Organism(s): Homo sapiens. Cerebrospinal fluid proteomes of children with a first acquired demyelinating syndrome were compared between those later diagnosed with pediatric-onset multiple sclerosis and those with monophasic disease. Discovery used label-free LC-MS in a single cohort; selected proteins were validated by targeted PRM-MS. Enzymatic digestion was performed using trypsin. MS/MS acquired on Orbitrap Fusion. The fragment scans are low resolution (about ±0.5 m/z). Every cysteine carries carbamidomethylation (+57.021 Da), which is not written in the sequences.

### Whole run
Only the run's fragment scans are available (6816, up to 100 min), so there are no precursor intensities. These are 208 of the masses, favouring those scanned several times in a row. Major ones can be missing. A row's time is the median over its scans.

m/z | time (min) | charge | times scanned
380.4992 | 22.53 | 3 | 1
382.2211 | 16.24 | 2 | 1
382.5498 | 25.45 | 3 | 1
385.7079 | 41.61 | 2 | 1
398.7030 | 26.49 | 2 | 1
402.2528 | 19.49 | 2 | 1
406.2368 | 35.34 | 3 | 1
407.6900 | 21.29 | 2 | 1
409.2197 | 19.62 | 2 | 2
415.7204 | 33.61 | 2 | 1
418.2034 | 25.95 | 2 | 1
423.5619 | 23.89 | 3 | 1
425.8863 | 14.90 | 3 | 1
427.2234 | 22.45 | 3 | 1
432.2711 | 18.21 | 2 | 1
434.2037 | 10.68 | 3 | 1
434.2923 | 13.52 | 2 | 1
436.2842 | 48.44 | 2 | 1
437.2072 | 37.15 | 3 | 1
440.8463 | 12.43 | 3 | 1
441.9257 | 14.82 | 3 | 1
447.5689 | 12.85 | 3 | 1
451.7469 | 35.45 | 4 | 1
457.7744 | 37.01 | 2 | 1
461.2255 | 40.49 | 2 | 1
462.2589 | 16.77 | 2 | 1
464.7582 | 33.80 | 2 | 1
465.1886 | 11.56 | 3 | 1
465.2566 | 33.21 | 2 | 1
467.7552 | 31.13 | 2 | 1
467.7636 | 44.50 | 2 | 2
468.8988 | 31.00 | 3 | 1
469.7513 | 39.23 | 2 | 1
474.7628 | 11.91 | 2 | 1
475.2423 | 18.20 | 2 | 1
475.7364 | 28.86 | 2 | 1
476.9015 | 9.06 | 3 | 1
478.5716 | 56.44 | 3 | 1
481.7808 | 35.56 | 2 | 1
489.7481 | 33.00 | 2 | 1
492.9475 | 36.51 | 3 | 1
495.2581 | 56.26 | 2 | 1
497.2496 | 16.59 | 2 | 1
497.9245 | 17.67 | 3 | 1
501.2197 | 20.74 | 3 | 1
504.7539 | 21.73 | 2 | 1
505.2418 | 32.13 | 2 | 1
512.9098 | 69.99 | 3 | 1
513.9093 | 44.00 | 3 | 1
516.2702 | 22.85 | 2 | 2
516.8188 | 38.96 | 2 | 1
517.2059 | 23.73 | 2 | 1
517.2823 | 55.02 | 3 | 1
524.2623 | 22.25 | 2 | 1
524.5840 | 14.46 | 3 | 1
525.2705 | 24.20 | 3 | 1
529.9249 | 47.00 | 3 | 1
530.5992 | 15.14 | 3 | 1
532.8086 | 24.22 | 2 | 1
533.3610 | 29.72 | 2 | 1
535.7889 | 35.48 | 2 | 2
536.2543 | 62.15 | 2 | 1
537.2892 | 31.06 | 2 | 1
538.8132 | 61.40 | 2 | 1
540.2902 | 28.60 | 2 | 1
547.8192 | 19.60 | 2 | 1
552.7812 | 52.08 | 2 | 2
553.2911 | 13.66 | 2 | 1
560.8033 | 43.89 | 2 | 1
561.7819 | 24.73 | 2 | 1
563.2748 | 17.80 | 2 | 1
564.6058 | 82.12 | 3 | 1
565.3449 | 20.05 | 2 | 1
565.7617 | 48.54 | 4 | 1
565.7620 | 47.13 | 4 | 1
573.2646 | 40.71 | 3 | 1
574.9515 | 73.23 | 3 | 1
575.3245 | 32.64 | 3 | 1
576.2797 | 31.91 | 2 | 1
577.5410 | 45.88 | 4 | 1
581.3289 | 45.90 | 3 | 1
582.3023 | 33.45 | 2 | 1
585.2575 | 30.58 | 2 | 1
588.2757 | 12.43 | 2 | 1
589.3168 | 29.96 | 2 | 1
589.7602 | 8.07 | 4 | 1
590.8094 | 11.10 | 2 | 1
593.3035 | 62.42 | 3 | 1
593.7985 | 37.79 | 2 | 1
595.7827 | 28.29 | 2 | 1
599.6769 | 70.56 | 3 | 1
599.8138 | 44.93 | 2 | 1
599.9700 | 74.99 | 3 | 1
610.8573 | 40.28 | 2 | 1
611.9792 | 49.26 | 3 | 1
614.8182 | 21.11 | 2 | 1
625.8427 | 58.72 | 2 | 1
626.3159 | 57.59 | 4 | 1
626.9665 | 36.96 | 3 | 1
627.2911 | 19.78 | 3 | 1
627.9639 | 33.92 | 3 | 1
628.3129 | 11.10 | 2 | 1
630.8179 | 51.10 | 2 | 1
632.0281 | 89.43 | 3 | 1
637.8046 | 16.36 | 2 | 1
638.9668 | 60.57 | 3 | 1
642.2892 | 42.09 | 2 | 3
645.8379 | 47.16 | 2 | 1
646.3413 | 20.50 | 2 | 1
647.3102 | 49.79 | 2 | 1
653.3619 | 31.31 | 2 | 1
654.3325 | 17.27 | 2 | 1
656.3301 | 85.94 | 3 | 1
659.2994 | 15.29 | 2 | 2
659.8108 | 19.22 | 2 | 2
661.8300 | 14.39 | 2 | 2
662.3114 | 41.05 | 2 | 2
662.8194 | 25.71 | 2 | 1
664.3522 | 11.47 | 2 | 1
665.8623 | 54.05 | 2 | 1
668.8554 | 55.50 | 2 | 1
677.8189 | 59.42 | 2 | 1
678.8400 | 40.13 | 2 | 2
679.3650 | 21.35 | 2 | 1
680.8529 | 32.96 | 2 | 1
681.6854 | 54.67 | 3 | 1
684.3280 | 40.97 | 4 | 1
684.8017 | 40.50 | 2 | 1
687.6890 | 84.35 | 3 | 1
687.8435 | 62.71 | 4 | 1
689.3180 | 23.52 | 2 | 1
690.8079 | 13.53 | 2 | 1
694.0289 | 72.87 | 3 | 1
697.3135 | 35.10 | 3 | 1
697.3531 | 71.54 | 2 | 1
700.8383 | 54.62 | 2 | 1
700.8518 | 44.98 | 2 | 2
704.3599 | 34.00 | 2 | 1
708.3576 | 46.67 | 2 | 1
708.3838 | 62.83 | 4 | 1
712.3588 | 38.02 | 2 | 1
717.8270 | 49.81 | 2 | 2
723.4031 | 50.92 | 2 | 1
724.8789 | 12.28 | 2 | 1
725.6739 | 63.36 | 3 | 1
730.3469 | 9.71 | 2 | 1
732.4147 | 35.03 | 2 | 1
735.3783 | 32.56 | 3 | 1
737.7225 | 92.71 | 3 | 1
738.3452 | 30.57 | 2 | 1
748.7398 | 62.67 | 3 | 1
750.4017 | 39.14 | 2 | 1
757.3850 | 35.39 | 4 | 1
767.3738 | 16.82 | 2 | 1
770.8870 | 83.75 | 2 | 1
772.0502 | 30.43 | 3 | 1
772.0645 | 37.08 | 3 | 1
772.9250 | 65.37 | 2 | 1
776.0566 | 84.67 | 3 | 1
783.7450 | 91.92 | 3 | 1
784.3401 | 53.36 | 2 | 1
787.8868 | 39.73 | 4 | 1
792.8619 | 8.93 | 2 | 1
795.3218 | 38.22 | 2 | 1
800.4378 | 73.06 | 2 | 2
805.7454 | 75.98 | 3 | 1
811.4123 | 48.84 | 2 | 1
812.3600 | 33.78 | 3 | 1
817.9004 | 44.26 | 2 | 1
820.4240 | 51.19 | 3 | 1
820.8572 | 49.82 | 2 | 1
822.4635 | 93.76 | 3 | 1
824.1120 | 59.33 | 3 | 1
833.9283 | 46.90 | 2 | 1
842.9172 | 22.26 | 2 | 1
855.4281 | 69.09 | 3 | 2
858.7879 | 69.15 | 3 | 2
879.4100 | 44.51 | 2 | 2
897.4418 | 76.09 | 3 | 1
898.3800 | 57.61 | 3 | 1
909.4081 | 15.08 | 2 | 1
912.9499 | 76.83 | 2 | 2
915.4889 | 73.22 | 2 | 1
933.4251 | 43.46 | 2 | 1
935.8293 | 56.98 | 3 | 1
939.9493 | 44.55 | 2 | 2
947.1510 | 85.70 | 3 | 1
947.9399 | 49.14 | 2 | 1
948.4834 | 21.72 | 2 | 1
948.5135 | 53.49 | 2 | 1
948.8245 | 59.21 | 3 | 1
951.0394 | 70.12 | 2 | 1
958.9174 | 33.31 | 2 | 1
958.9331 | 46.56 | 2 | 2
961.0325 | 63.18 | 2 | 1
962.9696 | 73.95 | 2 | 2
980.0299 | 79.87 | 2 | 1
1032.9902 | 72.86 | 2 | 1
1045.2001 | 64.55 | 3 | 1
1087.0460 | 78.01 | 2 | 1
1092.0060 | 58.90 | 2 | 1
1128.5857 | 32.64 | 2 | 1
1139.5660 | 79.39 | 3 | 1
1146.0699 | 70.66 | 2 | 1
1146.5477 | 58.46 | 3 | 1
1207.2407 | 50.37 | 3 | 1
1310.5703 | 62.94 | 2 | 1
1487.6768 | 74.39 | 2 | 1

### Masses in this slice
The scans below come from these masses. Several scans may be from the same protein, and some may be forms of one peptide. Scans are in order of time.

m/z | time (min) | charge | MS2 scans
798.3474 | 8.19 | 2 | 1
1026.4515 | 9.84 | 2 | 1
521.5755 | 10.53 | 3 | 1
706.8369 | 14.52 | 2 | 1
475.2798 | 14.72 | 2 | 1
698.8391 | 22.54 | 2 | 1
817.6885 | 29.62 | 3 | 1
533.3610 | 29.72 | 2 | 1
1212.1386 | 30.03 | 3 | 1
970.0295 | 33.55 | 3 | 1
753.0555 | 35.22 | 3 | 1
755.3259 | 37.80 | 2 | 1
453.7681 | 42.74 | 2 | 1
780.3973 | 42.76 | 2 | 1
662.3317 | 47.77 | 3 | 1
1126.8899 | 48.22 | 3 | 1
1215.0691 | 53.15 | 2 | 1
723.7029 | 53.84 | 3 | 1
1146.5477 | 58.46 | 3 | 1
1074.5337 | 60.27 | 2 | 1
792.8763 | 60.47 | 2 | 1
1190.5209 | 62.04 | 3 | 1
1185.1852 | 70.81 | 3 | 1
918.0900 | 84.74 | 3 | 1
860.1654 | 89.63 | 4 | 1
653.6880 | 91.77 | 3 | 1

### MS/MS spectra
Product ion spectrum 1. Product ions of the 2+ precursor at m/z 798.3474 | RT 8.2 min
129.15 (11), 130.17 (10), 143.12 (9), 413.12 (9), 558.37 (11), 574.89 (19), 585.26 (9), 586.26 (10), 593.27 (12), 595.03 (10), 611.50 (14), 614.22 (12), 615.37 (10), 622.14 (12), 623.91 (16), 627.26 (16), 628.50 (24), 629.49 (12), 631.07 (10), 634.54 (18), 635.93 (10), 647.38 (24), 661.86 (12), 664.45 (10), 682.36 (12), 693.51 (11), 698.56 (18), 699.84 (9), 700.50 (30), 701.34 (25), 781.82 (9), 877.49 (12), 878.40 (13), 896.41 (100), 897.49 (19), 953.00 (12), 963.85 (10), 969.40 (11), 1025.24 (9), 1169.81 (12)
Peak identities: 627.26 is y5, 896.41 is y8, 574.89 is y10(2+), 698.56 is y12(2+), 585.26 is b5, 700.50 is b6, 969.40 is b9, 878.40 is y8-H2O, 682.36 is b6-H2O, 897.49 is y8+i
Ranked matches:
1. VTSCHDPGDVEHSR (good, 90%)

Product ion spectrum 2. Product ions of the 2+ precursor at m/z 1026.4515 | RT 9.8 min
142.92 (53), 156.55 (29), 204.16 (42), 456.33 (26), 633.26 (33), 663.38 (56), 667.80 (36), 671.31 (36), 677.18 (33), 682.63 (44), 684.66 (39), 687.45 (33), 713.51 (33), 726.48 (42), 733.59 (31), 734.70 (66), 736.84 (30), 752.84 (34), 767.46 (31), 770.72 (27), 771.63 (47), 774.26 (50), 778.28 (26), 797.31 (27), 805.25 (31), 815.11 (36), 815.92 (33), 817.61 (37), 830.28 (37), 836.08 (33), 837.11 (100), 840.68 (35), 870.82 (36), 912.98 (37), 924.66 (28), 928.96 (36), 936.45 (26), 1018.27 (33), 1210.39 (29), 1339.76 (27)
Peak identities: 1210.39 is y10, 1339.76 is y11, 734.70 is y12(2+), 456.33 is b4, 713.51 is b6, 1018.27 is p-NH3(2+)
Ranked matches:
1. RLEGQEEEEDNRDSSMK (good, 90%)

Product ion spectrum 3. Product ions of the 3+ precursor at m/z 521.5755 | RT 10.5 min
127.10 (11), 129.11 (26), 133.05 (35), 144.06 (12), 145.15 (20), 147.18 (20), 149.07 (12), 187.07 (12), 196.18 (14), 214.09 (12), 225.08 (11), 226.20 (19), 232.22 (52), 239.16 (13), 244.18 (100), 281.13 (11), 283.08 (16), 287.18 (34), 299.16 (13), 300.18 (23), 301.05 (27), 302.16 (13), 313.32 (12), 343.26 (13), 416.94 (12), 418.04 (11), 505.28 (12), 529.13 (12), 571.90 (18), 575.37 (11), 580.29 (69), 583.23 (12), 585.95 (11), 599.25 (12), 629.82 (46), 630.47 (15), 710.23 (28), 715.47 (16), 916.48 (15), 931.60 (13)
Peak identities: 147.18 is y1, 244.18 is y2, 343.26 is y3, 715.47 is y6, 931.60 is y8, 580.29 is y10(2+), 629.82 is y11(2+), 710.23 is y12(2+), 145.15 is b2, 226.20 is y2-H2O, 127.10 is b2-H2O, 287.18 is b3-H2O
Ranked matches:
1. GSCVNNSEEKDVPK (firm, 99%)

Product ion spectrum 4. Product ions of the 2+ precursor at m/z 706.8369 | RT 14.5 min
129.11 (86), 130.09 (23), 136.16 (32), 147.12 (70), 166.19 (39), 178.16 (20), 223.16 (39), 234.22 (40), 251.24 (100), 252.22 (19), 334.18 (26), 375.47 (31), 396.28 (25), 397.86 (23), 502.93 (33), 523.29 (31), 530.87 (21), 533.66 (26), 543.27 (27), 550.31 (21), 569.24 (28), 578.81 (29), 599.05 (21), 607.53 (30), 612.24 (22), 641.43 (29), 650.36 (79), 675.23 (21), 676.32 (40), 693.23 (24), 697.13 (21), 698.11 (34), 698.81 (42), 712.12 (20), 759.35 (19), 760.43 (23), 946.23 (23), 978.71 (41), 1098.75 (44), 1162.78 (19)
Peak identities: 147.12 is y1, 234.22 is y2, 523.29 is y4, 1162.78 is y9, 650.36 is y10(2+), 251.24 is b2, 129.11 is y1-H2O, 641.43 is y10-H2O(2+), 223.16 is a2, 698.11 is p-H2O(2+), 698.81 is p-NH3(2+)
Ranked matches:
1. LHM(ox)LELHCESK (firm, 98%)

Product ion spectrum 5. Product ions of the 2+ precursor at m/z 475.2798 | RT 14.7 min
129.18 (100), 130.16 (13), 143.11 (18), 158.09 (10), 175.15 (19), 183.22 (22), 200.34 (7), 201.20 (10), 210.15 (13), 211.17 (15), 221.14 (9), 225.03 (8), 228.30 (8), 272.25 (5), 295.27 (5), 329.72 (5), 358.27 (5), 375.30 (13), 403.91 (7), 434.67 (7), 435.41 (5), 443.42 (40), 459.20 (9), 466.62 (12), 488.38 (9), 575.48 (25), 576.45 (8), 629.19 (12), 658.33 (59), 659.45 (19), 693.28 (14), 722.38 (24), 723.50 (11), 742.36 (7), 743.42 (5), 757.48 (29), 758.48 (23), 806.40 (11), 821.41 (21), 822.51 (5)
Peak identities: 175.15 is y1, 488.38 is y4, 722.38 is y6, 821.41 is y7, 228.30 is b2, 158.09 is y1-NH3, 210.15 is b2-H2O, 211.17 is b2-NH3, 757.48 is b7-H2O, 200.34 is a2, 375.30 is y3 or b3, 575.48 is y5 or b5, 466.62 is p-H2O(2+), 723.50 is y6+i, 822.51 is y7+i
Ranked matches:
1. KVM(ox)SISIR (firm, 99%)

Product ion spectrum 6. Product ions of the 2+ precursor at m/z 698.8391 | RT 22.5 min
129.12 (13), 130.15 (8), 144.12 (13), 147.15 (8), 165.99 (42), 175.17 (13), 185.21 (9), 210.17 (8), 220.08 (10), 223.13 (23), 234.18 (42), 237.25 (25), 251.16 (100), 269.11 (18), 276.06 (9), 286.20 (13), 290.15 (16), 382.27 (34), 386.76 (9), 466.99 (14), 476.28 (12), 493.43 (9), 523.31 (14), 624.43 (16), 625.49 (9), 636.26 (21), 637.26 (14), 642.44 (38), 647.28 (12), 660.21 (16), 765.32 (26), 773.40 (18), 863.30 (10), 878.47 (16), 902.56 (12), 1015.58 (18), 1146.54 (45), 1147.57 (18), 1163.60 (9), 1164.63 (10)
Against scan 4, this peptide measures about 16.00 Da lighter. Recurring here: scan 4's b2, y1, y2 and y4. Moved by the same mass, divided by the ion's charge: scan 4's y9 to 1146.54, y10(2+) to 642.44.
Peak identities: 147.15 is y1, 234.18 is y2, 523.31 is y4, 660.21 is y5, 773.40 is y6, 902.56 is y7, 1015.58 is y8, 1146.54 is y9, 642.44 is y10(2+), 251.16 is b2, 382.27 is b3, 624.43 is b5, 1163.60 is b9, 129.12 is y1-H2O, 223.13 is a2, 625.49 is b5+i, 1147.57 is y9+i
Ranked matches:
1. LHMLELHCESK (firm, 99%)

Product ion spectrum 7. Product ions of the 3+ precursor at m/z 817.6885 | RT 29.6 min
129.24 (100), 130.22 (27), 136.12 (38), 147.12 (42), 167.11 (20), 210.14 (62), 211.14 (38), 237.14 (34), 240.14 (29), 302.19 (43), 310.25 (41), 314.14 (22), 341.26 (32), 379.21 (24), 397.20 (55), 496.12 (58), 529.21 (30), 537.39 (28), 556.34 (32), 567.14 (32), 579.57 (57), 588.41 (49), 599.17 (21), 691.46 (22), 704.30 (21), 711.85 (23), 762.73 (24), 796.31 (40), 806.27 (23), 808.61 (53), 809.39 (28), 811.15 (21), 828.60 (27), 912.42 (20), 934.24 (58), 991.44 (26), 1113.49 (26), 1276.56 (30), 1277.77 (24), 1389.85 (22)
Peak identities: 147.12 is y1, 310.25 is y2, 1113.49 is y9, 1276.56 is y10, 1389.85 is y11, 806.27 is b6, 934.24 is b7, 588.41 is b9(2+), 129.24 is y1-H2O, 579.57 is b9-H2O(2+), 136.12 is immonium Y
Ranked matches:
1. ERM(ox)DEEQKLYTDDEDDIYK (good, 90%)

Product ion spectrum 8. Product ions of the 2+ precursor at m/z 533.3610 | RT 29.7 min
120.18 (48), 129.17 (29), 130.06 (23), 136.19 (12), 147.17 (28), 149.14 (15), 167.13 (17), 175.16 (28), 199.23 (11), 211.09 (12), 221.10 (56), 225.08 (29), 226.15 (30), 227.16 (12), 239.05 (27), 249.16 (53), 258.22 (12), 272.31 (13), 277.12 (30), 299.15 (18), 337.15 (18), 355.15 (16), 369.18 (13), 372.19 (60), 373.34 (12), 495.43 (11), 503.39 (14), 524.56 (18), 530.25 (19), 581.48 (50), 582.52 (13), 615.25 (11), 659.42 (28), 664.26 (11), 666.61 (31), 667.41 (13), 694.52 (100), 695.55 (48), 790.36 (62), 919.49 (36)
Peak identities: 147.17 is y1, 372.19 is y3, 369.18 is b3, 581.48 is b5, 694.52 is b6, 919.49 is b8, 258.22 is y2-NH3, 355.15 is y3-NH3, 239.05 is b2-NH3, 129.17 is a1 or y1-H2O, 524.56 is p-H2O(2+), 373.34 is y3+i, 582.52 is b5+i, 695.55 is b6+i
Ranked matches:
1. RVIVLLPQK (fair, 75%)

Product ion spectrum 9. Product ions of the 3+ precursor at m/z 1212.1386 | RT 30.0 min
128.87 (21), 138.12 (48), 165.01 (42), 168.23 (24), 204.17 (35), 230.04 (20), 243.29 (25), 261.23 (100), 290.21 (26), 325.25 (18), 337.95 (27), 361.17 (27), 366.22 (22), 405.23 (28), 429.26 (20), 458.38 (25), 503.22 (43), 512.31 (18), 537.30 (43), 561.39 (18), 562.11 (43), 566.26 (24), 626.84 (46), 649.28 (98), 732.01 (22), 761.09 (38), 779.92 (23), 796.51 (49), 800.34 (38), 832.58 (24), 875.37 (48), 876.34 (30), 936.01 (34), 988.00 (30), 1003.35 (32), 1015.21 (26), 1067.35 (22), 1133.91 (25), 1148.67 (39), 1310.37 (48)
Peak identities: 261.23 is y2, 561.39 is y5, 875.37 is y8, 405.23 is b3, 649.28 is b5, 325.25 is b5(2+), 243.29 is y2-H2O, 832.58 is y15-H2O(2+), 503.22 is b4-NH3 or y9(2+), 876.34 is y8+i
Ranked matches:
1. M(ox)QEDEFDQGNQEQEDNSNAEM(ox)EEENASNVNK (good, 90%)

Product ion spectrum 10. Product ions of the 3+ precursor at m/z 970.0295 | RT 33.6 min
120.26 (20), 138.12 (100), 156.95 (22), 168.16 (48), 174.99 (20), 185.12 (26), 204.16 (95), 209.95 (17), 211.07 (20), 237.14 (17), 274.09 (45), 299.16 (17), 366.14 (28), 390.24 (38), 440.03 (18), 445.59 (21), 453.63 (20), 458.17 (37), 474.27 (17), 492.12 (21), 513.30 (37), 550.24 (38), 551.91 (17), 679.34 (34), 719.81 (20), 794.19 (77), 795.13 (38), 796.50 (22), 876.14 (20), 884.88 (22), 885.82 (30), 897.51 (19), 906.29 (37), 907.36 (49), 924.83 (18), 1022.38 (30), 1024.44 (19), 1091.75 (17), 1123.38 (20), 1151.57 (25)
Peak identities: 174.99 is y1, 390.24 is y4, 550.24 is y5, 679.34 is y6, 794.19 is y7, 907.36 is y8, 1022.38 is y9, 1151.57 is y10, 884.88 is y16(2+), 237.14 is b4(2+), 906.29 is b8, 453.63 is b8(2+), 1123.38 is b10-NH3, 120.26 is immonium F, 795.13 is y7+i
Ranked matches:
1. DGYHDNGM(ox)FSPSGESCEDIDECGTGR (good, 90%)

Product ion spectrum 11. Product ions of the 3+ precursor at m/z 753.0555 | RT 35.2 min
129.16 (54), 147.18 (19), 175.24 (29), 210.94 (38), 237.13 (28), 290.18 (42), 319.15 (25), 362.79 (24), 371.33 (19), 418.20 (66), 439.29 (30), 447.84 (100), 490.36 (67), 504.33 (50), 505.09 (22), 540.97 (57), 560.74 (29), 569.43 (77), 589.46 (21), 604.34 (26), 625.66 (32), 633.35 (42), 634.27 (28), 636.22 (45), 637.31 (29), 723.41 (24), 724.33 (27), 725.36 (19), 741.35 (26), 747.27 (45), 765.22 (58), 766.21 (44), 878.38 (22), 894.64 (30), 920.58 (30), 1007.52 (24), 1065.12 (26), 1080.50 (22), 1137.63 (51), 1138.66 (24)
Peak identities: 147.18 is y1, 319.15 is y3, 418.20 is y4, 604.34 is y6, 741.35 is y7, 371.33 is y7(2+), 1080.50 is y10, 540.97 is y10(2+), 1137.63 is y11, 569.43 is y11(2+), 625.66 is y12(2+), 1065.12 is y20(2+), 724.33 is b6, 362.79 is b6(2+), 894.64 is b8, 447.84 is b8(2+), 1007.52 is b9, 504.33 is b9(2+), 589.46 is b11(2+), 920.58 is b17(2+), 129.16 is y1-H2O, 723.41 is y7-H2O, 747.27 is p-H2O(3+), 1138.66 is y11+i
Ranked matches:
1. KAEEEHLGILGPQ(deam)LHADVGDK (good, 95%)

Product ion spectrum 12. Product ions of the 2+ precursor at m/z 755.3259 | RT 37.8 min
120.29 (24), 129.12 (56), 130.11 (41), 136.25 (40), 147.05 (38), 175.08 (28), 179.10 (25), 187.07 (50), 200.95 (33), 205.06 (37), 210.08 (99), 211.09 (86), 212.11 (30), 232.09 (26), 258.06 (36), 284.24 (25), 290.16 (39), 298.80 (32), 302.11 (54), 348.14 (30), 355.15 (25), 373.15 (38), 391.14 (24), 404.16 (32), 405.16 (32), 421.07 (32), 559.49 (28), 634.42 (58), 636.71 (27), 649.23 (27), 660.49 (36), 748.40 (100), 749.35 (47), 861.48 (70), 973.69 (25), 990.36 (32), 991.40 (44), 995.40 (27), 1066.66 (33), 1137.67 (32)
Peak identities: 175.08 is y1, 232.09 is y2, 634.42 is y6, 748.40 is y7, 861.48 is y8, 990.36 is y9, 1137.67 is y10, 302.11 is b3, 373.15 is b4, 649.23 is b6, 559.49 is y5-H2O, 284.24 is b3-H2O, 355.15 is b4-H2O, 120.29 is immonium F, 749.35 is y7+i
Ranked matches:
1. DGEAFEINGTEDGR (firm, 99%)

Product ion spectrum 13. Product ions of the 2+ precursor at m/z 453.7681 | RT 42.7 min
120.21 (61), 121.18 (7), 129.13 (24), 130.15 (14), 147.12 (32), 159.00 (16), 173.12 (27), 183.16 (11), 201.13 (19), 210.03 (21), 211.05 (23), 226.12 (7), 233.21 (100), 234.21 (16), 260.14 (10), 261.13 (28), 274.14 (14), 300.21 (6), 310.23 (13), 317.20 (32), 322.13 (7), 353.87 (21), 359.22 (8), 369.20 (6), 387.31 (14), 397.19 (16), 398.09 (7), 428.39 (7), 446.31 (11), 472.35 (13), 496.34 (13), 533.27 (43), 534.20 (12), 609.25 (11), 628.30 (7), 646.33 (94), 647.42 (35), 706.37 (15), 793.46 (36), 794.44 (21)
Peak identities: 147.12 is y1, 260.14 is y2, 317.20 is y3, 446.31 is y4, 533.27 is y5, 646.33 is y6, 793.46 is y7, 397.19 is y7(2+), 261.13 is b2, 129.13 is y1-H2O, 300.21 is y3-NH3, 628.30 is y6-H2O, 233.21 is a2, 120.21 is immonium F, 534.20 is y5+i, 794.44 is y7+i
Ranked matches:
1. LFLSEGLK (firm, 99%)

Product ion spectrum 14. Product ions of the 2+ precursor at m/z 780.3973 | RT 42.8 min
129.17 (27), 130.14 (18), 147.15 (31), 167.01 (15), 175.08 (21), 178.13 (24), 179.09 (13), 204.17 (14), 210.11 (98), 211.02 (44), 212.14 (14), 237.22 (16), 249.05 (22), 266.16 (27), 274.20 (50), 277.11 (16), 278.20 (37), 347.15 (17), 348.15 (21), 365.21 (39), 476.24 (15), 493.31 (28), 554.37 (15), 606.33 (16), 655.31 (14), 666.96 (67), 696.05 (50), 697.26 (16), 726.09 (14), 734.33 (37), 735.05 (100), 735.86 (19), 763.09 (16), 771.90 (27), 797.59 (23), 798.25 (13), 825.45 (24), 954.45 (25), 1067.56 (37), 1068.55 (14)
Peak identities: 147.15 is y1, 278.20 is y2, 554.37 is y4, 655.31 is y5, 825.45 is y7, 954.45 is y8, 1067.56 is y9, 666.96 is y11(2+), 365.21 is b3, 493.31 is b4, 606.33 is b5, 129.17 is y1-H2O, 210.11 is b2-H2O, 347.15 is b3-H2O, 348.15 is b3-NH3, 476.24 is b4-NH3, 1068.55 is y9+i
Ranked matches:
1. LNHQLEGLTFQ(deam)MK (firm, 98%)

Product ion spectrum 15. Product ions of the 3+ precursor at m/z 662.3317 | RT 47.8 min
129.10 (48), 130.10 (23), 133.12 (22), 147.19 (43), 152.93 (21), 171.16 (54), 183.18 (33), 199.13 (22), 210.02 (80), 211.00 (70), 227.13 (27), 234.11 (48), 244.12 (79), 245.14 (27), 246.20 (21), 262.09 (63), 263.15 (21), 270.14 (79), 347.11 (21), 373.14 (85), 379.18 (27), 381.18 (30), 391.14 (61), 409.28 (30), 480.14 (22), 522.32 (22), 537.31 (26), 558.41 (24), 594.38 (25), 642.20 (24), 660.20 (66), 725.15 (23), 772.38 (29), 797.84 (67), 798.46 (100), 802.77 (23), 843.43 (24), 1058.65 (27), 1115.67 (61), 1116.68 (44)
Peak identities: 147.19 is y1, 246.20 is y2, 409.28 is y3, 522.32 is y4, 772.38 is y6, 843.43 is y7, 1058.65 is y10, 1115.67 is y11, 558.41 is y11(2+), 797.84 is y16(2+), 262.09 is b2, 391.14 is b3, 660.20 is b6, 379.18 is b7(2+), 129.10 is y1-H2O, 244.12 is b2-H2O, 373.14 is b3-H2O, 642.20 is b6-H2O, 133.12 is a1, 234.11 is a2, 1116.68 is y11+i
Ranked matches:
1. CTEPGDPLGGSAAIHLYVK (firm, 99%)

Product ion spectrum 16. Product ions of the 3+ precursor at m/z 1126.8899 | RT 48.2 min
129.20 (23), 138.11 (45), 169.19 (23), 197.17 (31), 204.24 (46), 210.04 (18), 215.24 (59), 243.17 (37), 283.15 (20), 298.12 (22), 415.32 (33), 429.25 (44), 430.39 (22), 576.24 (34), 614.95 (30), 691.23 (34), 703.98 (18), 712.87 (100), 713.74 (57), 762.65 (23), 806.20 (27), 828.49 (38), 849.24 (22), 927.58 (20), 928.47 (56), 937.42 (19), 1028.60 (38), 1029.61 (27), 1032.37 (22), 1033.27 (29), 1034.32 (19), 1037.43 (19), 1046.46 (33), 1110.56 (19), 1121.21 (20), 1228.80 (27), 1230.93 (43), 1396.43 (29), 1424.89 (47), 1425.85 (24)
Peak identities: 138.11 is y2(2+), 429.25 is y4, 576.24 is y5, 691.23 is y6, 828.49 is y7, 927.58 is y8, 1028.60 is y9, 1228.80 is y11, 614.95 is y11(2+), 1424.89 is y13, 712.87 is y13(2+), 762.65 is y14(2+), 1230.93 is y23(2+), 1396.43 is y26(2+), 1046.46 is y29(3+), 243.17 is b2, 1032.37 is b9, 928.47 is b17(2+), 129.20 is y1-H2O, 1110.56 is y10-NH3, 215.24 is a2 or y4(2+), 1121.21 is p-H2O(3+), 1029.61 is y9+i, 1425.85 is y13+i
Ranked matches:
1. LESEETMVLEAHDAQGDVPVTVTVHDFPGKK (good, 90%)

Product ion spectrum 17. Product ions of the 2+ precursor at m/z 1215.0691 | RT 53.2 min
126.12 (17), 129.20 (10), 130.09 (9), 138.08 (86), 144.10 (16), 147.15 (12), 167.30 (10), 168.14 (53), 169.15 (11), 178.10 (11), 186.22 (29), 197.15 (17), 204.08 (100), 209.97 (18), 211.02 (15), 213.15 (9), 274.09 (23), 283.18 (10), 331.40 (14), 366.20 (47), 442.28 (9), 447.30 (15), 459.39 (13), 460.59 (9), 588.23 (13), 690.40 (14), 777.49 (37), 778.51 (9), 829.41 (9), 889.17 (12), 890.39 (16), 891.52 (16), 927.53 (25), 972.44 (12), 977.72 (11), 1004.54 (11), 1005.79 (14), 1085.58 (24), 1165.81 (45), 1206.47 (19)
Peak identities: 147.15 is y1, 331.40 is y3, 459.39 is y4, 588.23 is y5, 1165.81 is y21(2+), 197.15 is b2, 972.44 is b10, 1085.58 is b11, 129.20 is y1-H2O, 442.28 is y4-NH3, 829.41 is a9 or y7, 1206.47 is p-H2O(2+)
Ranked matches:
1. VPGQGSSEDDLQEEEQIEQAIK (good, 90%)

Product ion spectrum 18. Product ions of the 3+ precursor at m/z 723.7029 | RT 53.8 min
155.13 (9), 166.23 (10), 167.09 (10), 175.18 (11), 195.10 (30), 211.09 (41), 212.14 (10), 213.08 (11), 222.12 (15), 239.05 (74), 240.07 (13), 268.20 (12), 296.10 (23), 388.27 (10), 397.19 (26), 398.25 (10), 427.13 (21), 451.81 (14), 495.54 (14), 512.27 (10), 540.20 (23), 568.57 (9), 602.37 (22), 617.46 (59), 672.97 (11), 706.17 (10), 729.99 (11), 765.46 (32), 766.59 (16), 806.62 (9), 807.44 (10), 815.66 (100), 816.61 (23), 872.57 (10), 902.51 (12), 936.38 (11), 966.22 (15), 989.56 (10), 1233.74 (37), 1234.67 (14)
Peak identities: 175.18 is y1, 388.27 is y3, 195.10 is y3(2+), 602.37 is y5, 765.46 is y6, 902.51 is y7, 451.81 is y7(2+), 989.56 is y8, 568.57 is y9(2+), 1233.74 is y10, 617.46 is y10(2+), 815.66 is y14(2+), 966.22 is y17(2+), 239.05 is b2, 296.10 is b3, 427.13 is b4, 540.20 is b5, 807.44 is b8, 936.38 is b9, 672.97 is y11-H2O(2+), 806.62 is y14-H2O(2+), 211.09 is a2, 268.20 is a3, 512.27 is a5, 766.59 is y6+i, 1234.67 is y10+i
Ranked matches:
1. THGMLPGLEPFSHYTLNVR (firm, 99%)

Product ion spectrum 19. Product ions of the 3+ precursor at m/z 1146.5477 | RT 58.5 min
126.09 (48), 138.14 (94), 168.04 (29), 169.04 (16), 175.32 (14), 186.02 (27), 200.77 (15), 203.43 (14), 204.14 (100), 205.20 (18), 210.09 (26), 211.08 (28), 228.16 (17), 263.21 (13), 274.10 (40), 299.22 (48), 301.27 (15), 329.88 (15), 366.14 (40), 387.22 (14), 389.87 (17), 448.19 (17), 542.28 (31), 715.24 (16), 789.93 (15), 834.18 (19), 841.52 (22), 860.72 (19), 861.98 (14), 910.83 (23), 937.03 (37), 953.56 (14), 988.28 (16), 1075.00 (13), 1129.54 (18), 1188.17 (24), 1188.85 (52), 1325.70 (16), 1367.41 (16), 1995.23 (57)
Peak identities: 175.32 is y1, 274.10 is y2, 542.28 is y5, 789.93 is y15(2+), 1075.00 is y21(2+), 1188.17 is y23(2+), 1325.70 is y26(2+), 228.16 is b2, 299.22 is b3, 210.09 is b2-H2O, 211.08 is b2-NH3
Ranked matches:
1. VQALNDM(ox)GFAPEPAVVM(ox)GHSGEDLPMVAPGNVR (fair, 70%)
2. VQALNDM(ox)GFAPEPAVVMGHSGEDLPM(ox)VAPGNVR (speculative, 15%)
Too few site-determining ions to place the modification firmly.

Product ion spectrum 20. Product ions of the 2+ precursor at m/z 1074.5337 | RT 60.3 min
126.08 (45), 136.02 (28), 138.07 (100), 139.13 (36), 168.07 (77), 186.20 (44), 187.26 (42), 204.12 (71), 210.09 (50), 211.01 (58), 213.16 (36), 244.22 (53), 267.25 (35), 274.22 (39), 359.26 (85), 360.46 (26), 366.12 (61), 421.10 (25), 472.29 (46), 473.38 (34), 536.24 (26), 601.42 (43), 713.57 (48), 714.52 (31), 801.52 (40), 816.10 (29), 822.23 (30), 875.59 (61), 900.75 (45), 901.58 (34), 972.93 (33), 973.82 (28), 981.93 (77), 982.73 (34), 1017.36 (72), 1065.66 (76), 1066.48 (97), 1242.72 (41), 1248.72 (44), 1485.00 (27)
Peak identities: 359.26 is y3, 472.29 is y4, 601.42 is y5, 714.52 is y6, 801.52 is y7, 900.75 is y8, 1242.72 is y11, 1485.00 is y13, 875.59 is y15(2+), 1017.36 is y18(2+), 536.24 is b5, 1248.72 is b11, 1065.66 is p-H2O(2+), 360.46 is y3+i
Ranked matches:
1. DAPDHQELNLDVSLQ(deam)LPSR (good, 95%)

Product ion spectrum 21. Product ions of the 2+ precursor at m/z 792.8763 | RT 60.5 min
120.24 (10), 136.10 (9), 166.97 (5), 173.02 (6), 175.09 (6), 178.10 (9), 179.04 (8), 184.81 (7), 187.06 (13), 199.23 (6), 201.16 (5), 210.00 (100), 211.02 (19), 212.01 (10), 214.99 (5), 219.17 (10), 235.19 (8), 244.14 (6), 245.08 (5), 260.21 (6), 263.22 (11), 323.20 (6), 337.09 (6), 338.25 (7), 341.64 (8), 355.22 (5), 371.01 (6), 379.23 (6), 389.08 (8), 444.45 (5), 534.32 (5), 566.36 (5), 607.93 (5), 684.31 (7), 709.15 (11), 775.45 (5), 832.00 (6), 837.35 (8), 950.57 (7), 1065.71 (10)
Peak identities: 175.09 is y1, 338.25 is y2, 709.15 is y5, 837.35 is y6, 950.57 is y7, 1065.71 is y8, 263.22 is b2, 389.08 is b4-H2O, 235.19 is a2, 379.23 is a4, 136.10 is immonium Y
Ranked matches:
1. FDGSIDLQANWYR (firm, 99%)

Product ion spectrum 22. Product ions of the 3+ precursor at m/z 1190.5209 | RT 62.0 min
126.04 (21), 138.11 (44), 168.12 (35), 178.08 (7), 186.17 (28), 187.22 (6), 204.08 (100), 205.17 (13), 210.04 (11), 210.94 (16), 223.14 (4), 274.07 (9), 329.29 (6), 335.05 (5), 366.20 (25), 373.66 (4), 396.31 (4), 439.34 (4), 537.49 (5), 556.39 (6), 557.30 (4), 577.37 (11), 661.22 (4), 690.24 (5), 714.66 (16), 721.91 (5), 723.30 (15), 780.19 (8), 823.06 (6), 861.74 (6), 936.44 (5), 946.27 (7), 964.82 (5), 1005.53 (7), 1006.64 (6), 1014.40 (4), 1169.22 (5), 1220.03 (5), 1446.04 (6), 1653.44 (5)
Peak identities: 335.05 is y3, 168.12 is y3(2+), 577.37 is y5, 690.24 is y6, 1005.53 is y9, 723.30 is y13(2+), 329.29 is b3
Ranked matches:
1. KEAEGTEEGGEEEDDEEM(ox)DPQTIDSLIELSTK (good, 90%)

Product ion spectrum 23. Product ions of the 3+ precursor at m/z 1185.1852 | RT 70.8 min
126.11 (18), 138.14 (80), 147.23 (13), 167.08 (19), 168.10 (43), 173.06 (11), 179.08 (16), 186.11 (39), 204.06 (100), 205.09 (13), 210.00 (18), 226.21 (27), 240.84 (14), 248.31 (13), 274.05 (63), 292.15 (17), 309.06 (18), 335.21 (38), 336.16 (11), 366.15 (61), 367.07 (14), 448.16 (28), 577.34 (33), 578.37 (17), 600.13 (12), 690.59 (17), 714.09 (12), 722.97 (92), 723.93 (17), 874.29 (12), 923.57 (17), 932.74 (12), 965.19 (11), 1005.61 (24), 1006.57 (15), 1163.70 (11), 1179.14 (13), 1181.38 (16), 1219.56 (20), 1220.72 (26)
Relative to scan 22, the neutral mass is about 16.01 Da lighter. Shared peaks include scan 22's y3, y3(2+), y5, y6, y9 and y13(2+).
Peak identities: 147.23 is y1, 248.31 is y2, 335.21 is y3, 168.10 is y3(2+), 448.16 is y4, 577.34 is y5, 690.59 is y6, 1005.61 is y9, 722.97 is y13(2+), 309.06 is b6(2+), 874.29 is b8, 932.74 is b17(2+), 923.57 is b17-H2O(2+), 578.37 is y5+i, 1006.57 is y9+i
Ranked matches:
1. KEAEGTEEGGEEEDDEEMDPQTIDSLIELSTK (good, 90%)

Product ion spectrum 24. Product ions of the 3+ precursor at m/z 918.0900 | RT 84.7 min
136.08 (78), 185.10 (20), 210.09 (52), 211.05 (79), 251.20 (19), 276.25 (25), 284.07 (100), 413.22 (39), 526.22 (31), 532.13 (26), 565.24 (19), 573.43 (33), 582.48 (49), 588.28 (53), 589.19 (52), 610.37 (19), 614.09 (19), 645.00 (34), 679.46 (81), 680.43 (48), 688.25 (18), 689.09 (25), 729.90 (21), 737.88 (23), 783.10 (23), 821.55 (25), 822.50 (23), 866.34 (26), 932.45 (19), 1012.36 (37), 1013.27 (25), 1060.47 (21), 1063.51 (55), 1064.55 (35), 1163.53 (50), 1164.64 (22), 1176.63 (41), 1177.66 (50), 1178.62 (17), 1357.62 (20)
Peak identities: 821.55 is y7, 1176.63 is y10, 688.25 is b7, 532.13 is b10(2+), 1163.53 is b11, 582.48 is b11(2+), 645.00 is b18(3+), 729.90 is y13-H2O(2+), 185.10 is b2-H2O, 1357.62 is b13-H2O, 679.46 is b13-H2O(2+), 1164.64 is b11+i
Ranked matches:
1. DSHGSFGSRMTLVSNSHMGLFNQDK (good, 90%)

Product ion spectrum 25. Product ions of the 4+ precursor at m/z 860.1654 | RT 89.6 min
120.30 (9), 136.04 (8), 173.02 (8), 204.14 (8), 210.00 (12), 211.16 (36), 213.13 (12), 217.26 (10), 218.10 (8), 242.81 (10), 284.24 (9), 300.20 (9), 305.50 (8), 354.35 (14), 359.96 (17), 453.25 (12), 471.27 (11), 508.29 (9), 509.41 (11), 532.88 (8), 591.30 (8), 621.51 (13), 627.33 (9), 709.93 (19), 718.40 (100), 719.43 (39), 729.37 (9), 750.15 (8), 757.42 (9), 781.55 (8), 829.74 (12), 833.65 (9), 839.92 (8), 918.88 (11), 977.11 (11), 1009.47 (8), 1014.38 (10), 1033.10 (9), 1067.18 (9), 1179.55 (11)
Peak identities: 211.16 is y3(2+), 508.29 is y4, 621.51 is y5, 718.40 is y6, 359.96 is y6(2+), 532.88 is y9(2+), 781.55 is y14(2+), 471.27 is b6, 453.25 is b6-H2O, 120.30 is immonium F, 719.43 is y6+i
Ranked matches:
1. GTGGVVTDFDGDGMLDLILSHGESM(ox)AQPLSVFR (tentative, 60%)
2. GTGGVVTDFDGDGM(ox)LDLILSHGESMAQPLSVFR (speculative, 30%)
Too few site-determining ions to place the modification firmly.

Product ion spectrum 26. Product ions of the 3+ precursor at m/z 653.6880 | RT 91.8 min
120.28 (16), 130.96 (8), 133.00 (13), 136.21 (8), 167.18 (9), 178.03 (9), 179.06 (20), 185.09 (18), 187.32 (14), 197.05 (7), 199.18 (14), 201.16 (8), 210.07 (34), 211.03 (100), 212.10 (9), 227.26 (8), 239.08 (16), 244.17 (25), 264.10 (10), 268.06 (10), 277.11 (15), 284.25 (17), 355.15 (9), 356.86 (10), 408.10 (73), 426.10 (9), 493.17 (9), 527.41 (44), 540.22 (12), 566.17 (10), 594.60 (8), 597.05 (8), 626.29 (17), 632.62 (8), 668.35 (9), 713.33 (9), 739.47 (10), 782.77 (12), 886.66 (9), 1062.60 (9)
Peak identities: 244.17 is y2, 527.41 is y5, 264.10 is y5(2+), 626.29 is y6, 739.47 is y7, 886.66 is y8, 284.25 is b3, 355.15 is b4, 227.26 is y2-NH3, 120.28 is immonium F
Ranked matches:
1. LGIAMSEEIEFIVPSVPK (good, 90%)

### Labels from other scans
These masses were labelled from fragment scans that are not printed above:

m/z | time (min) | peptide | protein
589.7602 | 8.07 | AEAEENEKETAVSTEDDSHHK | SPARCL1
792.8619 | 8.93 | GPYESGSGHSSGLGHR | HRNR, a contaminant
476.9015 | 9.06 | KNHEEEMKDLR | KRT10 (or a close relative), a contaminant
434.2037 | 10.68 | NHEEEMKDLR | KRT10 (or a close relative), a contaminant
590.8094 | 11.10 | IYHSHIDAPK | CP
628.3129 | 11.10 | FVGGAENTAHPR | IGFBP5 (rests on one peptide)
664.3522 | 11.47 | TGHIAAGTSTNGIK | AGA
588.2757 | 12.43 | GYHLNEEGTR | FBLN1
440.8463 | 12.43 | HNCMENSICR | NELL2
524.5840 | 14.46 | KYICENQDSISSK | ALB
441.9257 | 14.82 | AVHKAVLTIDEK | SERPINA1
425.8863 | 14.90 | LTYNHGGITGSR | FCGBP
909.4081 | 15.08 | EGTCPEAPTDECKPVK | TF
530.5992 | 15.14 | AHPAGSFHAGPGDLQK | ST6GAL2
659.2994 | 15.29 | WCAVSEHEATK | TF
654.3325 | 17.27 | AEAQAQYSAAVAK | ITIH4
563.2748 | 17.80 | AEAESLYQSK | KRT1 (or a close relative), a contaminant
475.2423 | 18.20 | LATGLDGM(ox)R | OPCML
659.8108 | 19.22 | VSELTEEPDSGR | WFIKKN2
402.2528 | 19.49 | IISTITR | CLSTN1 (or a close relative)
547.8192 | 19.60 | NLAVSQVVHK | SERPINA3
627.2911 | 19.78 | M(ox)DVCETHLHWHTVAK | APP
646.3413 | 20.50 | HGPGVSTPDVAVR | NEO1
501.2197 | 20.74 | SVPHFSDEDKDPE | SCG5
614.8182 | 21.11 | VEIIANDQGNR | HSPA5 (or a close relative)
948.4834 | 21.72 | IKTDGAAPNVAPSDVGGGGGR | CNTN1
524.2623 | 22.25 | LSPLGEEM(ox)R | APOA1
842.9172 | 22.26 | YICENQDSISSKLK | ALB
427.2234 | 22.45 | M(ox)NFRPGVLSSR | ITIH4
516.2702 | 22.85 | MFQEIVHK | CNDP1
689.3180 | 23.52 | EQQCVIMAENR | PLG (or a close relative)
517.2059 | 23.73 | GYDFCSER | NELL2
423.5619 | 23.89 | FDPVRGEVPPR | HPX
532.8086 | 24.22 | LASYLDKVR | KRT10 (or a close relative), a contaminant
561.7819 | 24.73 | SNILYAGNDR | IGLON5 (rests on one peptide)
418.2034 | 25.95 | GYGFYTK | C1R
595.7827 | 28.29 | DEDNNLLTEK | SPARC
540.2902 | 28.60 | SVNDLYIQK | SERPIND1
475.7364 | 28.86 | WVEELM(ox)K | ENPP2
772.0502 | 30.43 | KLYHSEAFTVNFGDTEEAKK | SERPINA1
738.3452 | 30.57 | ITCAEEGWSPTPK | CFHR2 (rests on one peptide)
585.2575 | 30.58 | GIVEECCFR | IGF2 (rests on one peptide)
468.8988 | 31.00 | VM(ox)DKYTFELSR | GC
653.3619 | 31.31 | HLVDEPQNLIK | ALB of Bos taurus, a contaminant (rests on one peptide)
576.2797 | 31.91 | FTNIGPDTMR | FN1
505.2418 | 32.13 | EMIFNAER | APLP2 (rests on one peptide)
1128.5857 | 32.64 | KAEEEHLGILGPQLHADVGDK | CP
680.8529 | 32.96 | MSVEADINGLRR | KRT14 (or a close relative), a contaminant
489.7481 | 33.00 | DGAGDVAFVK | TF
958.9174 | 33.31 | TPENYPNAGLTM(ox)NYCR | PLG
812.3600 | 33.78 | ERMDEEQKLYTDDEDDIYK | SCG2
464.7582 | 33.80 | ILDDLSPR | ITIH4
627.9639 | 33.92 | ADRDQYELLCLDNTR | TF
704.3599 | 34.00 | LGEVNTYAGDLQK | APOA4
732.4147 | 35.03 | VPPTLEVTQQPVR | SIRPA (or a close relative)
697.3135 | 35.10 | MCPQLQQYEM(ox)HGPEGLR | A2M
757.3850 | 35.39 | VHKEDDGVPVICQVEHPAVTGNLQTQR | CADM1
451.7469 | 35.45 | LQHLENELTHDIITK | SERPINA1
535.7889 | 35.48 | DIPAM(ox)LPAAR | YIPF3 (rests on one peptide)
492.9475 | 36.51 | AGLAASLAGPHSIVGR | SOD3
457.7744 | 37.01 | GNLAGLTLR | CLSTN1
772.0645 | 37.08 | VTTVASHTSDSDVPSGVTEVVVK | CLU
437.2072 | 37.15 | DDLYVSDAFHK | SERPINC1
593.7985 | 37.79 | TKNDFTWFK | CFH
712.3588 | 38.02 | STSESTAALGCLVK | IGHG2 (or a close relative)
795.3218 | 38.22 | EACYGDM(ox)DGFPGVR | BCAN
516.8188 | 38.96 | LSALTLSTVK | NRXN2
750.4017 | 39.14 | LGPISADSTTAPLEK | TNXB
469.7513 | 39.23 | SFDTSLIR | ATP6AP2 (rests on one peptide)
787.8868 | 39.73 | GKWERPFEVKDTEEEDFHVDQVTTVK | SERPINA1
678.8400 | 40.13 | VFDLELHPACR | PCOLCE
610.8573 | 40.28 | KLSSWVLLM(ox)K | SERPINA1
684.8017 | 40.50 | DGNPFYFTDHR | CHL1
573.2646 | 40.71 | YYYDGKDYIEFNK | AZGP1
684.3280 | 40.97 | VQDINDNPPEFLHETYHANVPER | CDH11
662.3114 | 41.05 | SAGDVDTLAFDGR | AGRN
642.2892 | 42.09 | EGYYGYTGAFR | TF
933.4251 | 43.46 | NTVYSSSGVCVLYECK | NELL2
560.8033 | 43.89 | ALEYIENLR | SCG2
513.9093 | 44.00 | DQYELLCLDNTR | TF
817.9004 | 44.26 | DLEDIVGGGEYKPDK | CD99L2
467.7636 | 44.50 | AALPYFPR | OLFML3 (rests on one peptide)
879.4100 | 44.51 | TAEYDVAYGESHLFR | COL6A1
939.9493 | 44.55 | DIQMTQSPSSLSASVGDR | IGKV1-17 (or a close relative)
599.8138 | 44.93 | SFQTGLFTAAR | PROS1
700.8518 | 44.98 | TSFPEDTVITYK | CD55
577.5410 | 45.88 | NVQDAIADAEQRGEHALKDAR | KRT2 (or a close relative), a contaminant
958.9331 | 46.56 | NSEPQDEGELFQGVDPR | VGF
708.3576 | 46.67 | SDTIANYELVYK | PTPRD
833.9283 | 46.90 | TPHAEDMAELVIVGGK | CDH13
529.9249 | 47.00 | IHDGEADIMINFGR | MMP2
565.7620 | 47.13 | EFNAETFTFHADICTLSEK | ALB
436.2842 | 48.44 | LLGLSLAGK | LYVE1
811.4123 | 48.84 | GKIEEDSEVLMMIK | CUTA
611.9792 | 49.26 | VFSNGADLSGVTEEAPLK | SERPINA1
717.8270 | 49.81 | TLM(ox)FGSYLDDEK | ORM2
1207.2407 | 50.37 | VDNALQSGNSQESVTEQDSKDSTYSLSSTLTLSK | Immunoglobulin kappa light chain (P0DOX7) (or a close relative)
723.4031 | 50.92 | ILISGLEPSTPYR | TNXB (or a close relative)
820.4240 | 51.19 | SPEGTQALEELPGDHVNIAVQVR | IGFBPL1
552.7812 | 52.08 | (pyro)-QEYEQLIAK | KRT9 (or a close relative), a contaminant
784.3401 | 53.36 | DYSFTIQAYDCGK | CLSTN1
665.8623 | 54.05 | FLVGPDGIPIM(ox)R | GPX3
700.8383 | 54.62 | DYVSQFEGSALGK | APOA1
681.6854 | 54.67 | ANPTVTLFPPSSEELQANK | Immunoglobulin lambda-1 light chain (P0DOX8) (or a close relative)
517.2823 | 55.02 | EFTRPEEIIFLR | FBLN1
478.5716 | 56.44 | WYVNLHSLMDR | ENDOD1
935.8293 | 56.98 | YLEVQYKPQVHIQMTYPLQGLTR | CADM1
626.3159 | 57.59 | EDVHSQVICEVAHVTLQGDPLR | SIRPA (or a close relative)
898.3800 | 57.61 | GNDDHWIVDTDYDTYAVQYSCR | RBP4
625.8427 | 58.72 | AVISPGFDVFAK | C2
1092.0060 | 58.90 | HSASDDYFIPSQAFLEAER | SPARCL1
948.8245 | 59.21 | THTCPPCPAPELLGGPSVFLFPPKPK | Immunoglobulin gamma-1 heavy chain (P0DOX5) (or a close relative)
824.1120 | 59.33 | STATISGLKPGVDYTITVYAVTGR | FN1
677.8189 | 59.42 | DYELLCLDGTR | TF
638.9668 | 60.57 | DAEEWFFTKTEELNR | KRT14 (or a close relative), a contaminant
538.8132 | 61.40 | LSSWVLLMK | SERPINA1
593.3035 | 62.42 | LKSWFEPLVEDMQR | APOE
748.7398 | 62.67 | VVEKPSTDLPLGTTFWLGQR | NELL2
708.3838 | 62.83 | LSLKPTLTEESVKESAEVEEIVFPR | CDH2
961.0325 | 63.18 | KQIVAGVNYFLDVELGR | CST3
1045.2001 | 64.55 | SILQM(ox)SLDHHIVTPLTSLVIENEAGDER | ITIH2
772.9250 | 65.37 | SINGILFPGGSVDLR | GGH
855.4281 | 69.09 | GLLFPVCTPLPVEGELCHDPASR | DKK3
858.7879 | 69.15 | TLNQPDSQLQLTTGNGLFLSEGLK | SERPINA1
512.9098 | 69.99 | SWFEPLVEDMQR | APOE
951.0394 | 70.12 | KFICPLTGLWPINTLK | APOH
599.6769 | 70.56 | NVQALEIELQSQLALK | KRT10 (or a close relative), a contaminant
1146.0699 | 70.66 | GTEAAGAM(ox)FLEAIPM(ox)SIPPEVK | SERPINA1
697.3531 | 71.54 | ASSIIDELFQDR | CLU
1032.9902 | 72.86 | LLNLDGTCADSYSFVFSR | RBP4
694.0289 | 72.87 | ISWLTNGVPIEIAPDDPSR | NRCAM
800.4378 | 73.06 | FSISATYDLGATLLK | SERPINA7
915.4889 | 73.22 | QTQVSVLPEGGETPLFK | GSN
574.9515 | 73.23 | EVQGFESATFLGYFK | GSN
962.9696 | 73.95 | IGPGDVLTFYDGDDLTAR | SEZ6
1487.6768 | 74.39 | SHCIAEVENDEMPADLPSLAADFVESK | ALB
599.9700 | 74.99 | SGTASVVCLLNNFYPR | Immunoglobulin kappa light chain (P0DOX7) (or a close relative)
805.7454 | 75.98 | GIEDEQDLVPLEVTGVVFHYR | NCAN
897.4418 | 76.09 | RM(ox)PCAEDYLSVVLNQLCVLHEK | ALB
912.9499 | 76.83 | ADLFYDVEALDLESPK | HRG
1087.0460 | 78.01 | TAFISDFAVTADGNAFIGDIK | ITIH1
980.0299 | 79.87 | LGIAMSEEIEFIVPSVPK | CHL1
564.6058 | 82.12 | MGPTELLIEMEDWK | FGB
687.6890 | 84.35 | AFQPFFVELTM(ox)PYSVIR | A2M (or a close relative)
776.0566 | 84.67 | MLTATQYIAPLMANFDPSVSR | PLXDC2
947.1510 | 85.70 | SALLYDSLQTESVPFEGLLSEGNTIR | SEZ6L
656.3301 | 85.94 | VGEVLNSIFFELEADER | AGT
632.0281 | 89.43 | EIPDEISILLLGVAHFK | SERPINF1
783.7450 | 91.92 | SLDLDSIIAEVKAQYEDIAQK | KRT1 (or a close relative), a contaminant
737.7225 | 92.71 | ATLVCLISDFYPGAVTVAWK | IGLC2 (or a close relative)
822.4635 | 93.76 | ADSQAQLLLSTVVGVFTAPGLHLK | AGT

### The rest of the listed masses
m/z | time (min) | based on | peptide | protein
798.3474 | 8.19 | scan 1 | VTSCHDPGDVEHSR | SEZ6
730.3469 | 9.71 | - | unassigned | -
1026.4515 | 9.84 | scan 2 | RLEGQEEEEDNRDSSMK | CHGA
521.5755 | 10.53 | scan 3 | GSCVNNSEEKDVPK | EPHA4
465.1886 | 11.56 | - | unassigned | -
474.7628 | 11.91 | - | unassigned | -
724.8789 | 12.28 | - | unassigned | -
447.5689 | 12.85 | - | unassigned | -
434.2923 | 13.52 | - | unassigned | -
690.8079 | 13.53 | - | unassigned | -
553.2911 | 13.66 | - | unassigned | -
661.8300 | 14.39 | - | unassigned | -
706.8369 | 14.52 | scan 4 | LHM(ox)LELHCESK | CHL1
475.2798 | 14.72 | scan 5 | KVM(ox)SISIR | CSF1R
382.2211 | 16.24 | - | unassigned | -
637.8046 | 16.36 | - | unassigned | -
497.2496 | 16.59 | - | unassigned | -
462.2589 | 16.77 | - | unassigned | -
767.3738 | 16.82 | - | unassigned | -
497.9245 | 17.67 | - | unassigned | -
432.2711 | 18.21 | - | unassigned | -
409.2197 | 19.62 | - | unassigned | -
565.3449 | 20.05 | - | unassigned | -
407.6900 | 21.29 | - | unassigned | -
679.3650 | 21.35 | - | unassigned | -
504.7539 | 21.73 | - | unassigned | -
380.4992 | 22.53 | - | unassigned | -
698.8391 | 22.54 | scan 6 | LHMLELHCESK | CHL1
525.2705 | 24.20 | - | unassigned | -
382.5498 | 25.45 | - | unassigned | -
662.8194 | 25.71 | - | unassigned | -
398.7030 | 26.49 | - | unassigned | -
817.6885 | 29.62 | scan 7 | ERM(ox)DEEQKLYTDDEDDIYK | SCG2
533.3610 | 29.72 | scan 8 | RVIVLLPQK (uncertain) | RELN, if the peptide is right
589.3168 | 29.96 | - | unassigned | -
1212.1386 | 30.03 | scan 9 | M(ox)QEDEFDQGNQEQEDNSNAEM(ox)EEENASNVNK | SPARCL1
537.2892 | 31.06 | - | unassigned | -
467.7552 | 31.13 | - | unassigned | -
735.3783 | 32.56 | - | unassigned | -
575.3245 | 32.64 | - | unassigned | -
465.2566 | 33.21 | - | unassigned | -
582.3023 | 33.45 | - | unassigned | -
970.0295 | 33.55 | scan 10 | DGYHDNGM(ox)FSPSGESCEDIDECGTGR | NELL2
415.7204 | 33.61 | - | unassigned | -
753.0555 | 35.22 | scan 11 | KAEEEHLGILGPQ(deam)LHADVGDK | CP
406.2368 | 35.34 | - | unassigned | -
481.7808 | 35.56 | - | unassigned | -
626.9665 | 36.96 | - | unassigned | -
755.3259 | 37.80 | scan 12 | DGEAFEINGTEDGR | CHL1
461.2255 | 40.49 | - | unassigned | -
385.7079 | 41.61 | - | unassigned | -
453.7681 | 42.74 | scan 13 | LFLSEGLK | SERPINA1
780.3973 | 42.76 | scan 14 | LNHQLEGLTFQ(deam)MK | APOA4
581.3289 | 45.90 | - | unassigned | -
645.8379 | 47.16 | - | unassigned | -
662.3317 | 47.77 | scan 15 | CTEPGDPLGGSAAIHLYVK | CSF1R
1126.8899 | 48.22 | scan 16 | LESEETMVLEAHDAQGDVPVTVTVHDFPGKK | C3
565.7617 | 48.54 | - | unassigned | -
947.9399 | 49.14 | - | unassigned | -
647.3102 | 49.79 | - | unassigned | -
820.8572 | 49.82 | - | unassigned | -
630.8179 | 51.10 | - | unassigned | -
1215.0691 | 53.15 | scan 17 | VPGQGSSEDDLQEEEQIEQAIK | SCG2
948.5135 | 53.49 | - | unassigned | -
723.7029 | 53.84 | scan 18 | THGMLPGLEPFSHYTLNVR | NRCAM
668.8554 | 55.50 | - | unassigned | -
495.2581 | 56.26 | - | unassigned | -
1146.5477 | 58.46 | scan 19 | VQALNDM(ox)GFAPEPAVVM(ox)GHSGEDLPMVAPGNVR (site uncertain) | NRCAM
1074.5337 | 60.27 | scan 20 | DAPDHQELNLDVSLQ(deam)LPSR | C3
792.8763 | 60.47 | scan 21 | FDGSIDLQANWYR | RELN
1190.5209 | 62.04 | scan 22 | KEAEGTEEGGEEEDDEEM(ox)DPQTIDSLIELSTK | VGF
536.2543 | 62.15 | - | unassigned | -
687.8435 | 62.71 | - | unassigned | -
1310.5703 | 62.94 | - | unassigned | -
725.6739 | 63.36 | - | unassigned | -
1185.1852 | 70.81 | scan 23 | KEAEGTEEGGEEEDDEEMDPQTIDSLIELSTK | VGF
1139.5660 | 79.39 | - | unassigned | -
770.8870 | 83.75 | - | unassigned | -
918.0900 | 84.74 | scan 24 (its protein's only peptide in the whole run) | DSHGSFGSRMTLVSNSHMGLFNQDK | PLEKHG1 (rests on one peptide)
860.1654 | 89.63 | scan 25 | GTGGVVTDFDGDGMLDLILSHGESM(ox)AQPLSVFR (site uncertain) | CRTAC1
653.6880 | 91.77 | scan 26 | LGIAMSEEIEFIVPSVPK | CHL1

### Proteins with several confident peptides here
- Scans 4, 6, 12 and 26: 3 peptides of Neural cell adhesion molecule L1-like protein (CHL1, O00533). These scans cover residues 115-132, 529-539 and 555-568 of its 1208 residues.
- Scans 5 and 15: 2 peptides of Macrophage colony-stimulating factor 1 receptor (CSF1R, P07333). These scans cover residues 84-102 and 185-192 of its 972 residues.
- Scans 7 and 17: 2 peptides of Secretogranin-2 (SCG2, P13521). These scans cover residues 217-235 and 527-548 of its 617 residues.
- Scans 16 and 20: 2 peptides of Complement C3 (C3, P01024). These scans cover residues 36-66 and 1285-1303 of its 1663 residues.
- Scans 18 and 19: 2 peptides of Neuronal cell adhesion molecule (NRCAM, Q92823). These scans cover residues 821-853 and 911-929 of its 1304 residues.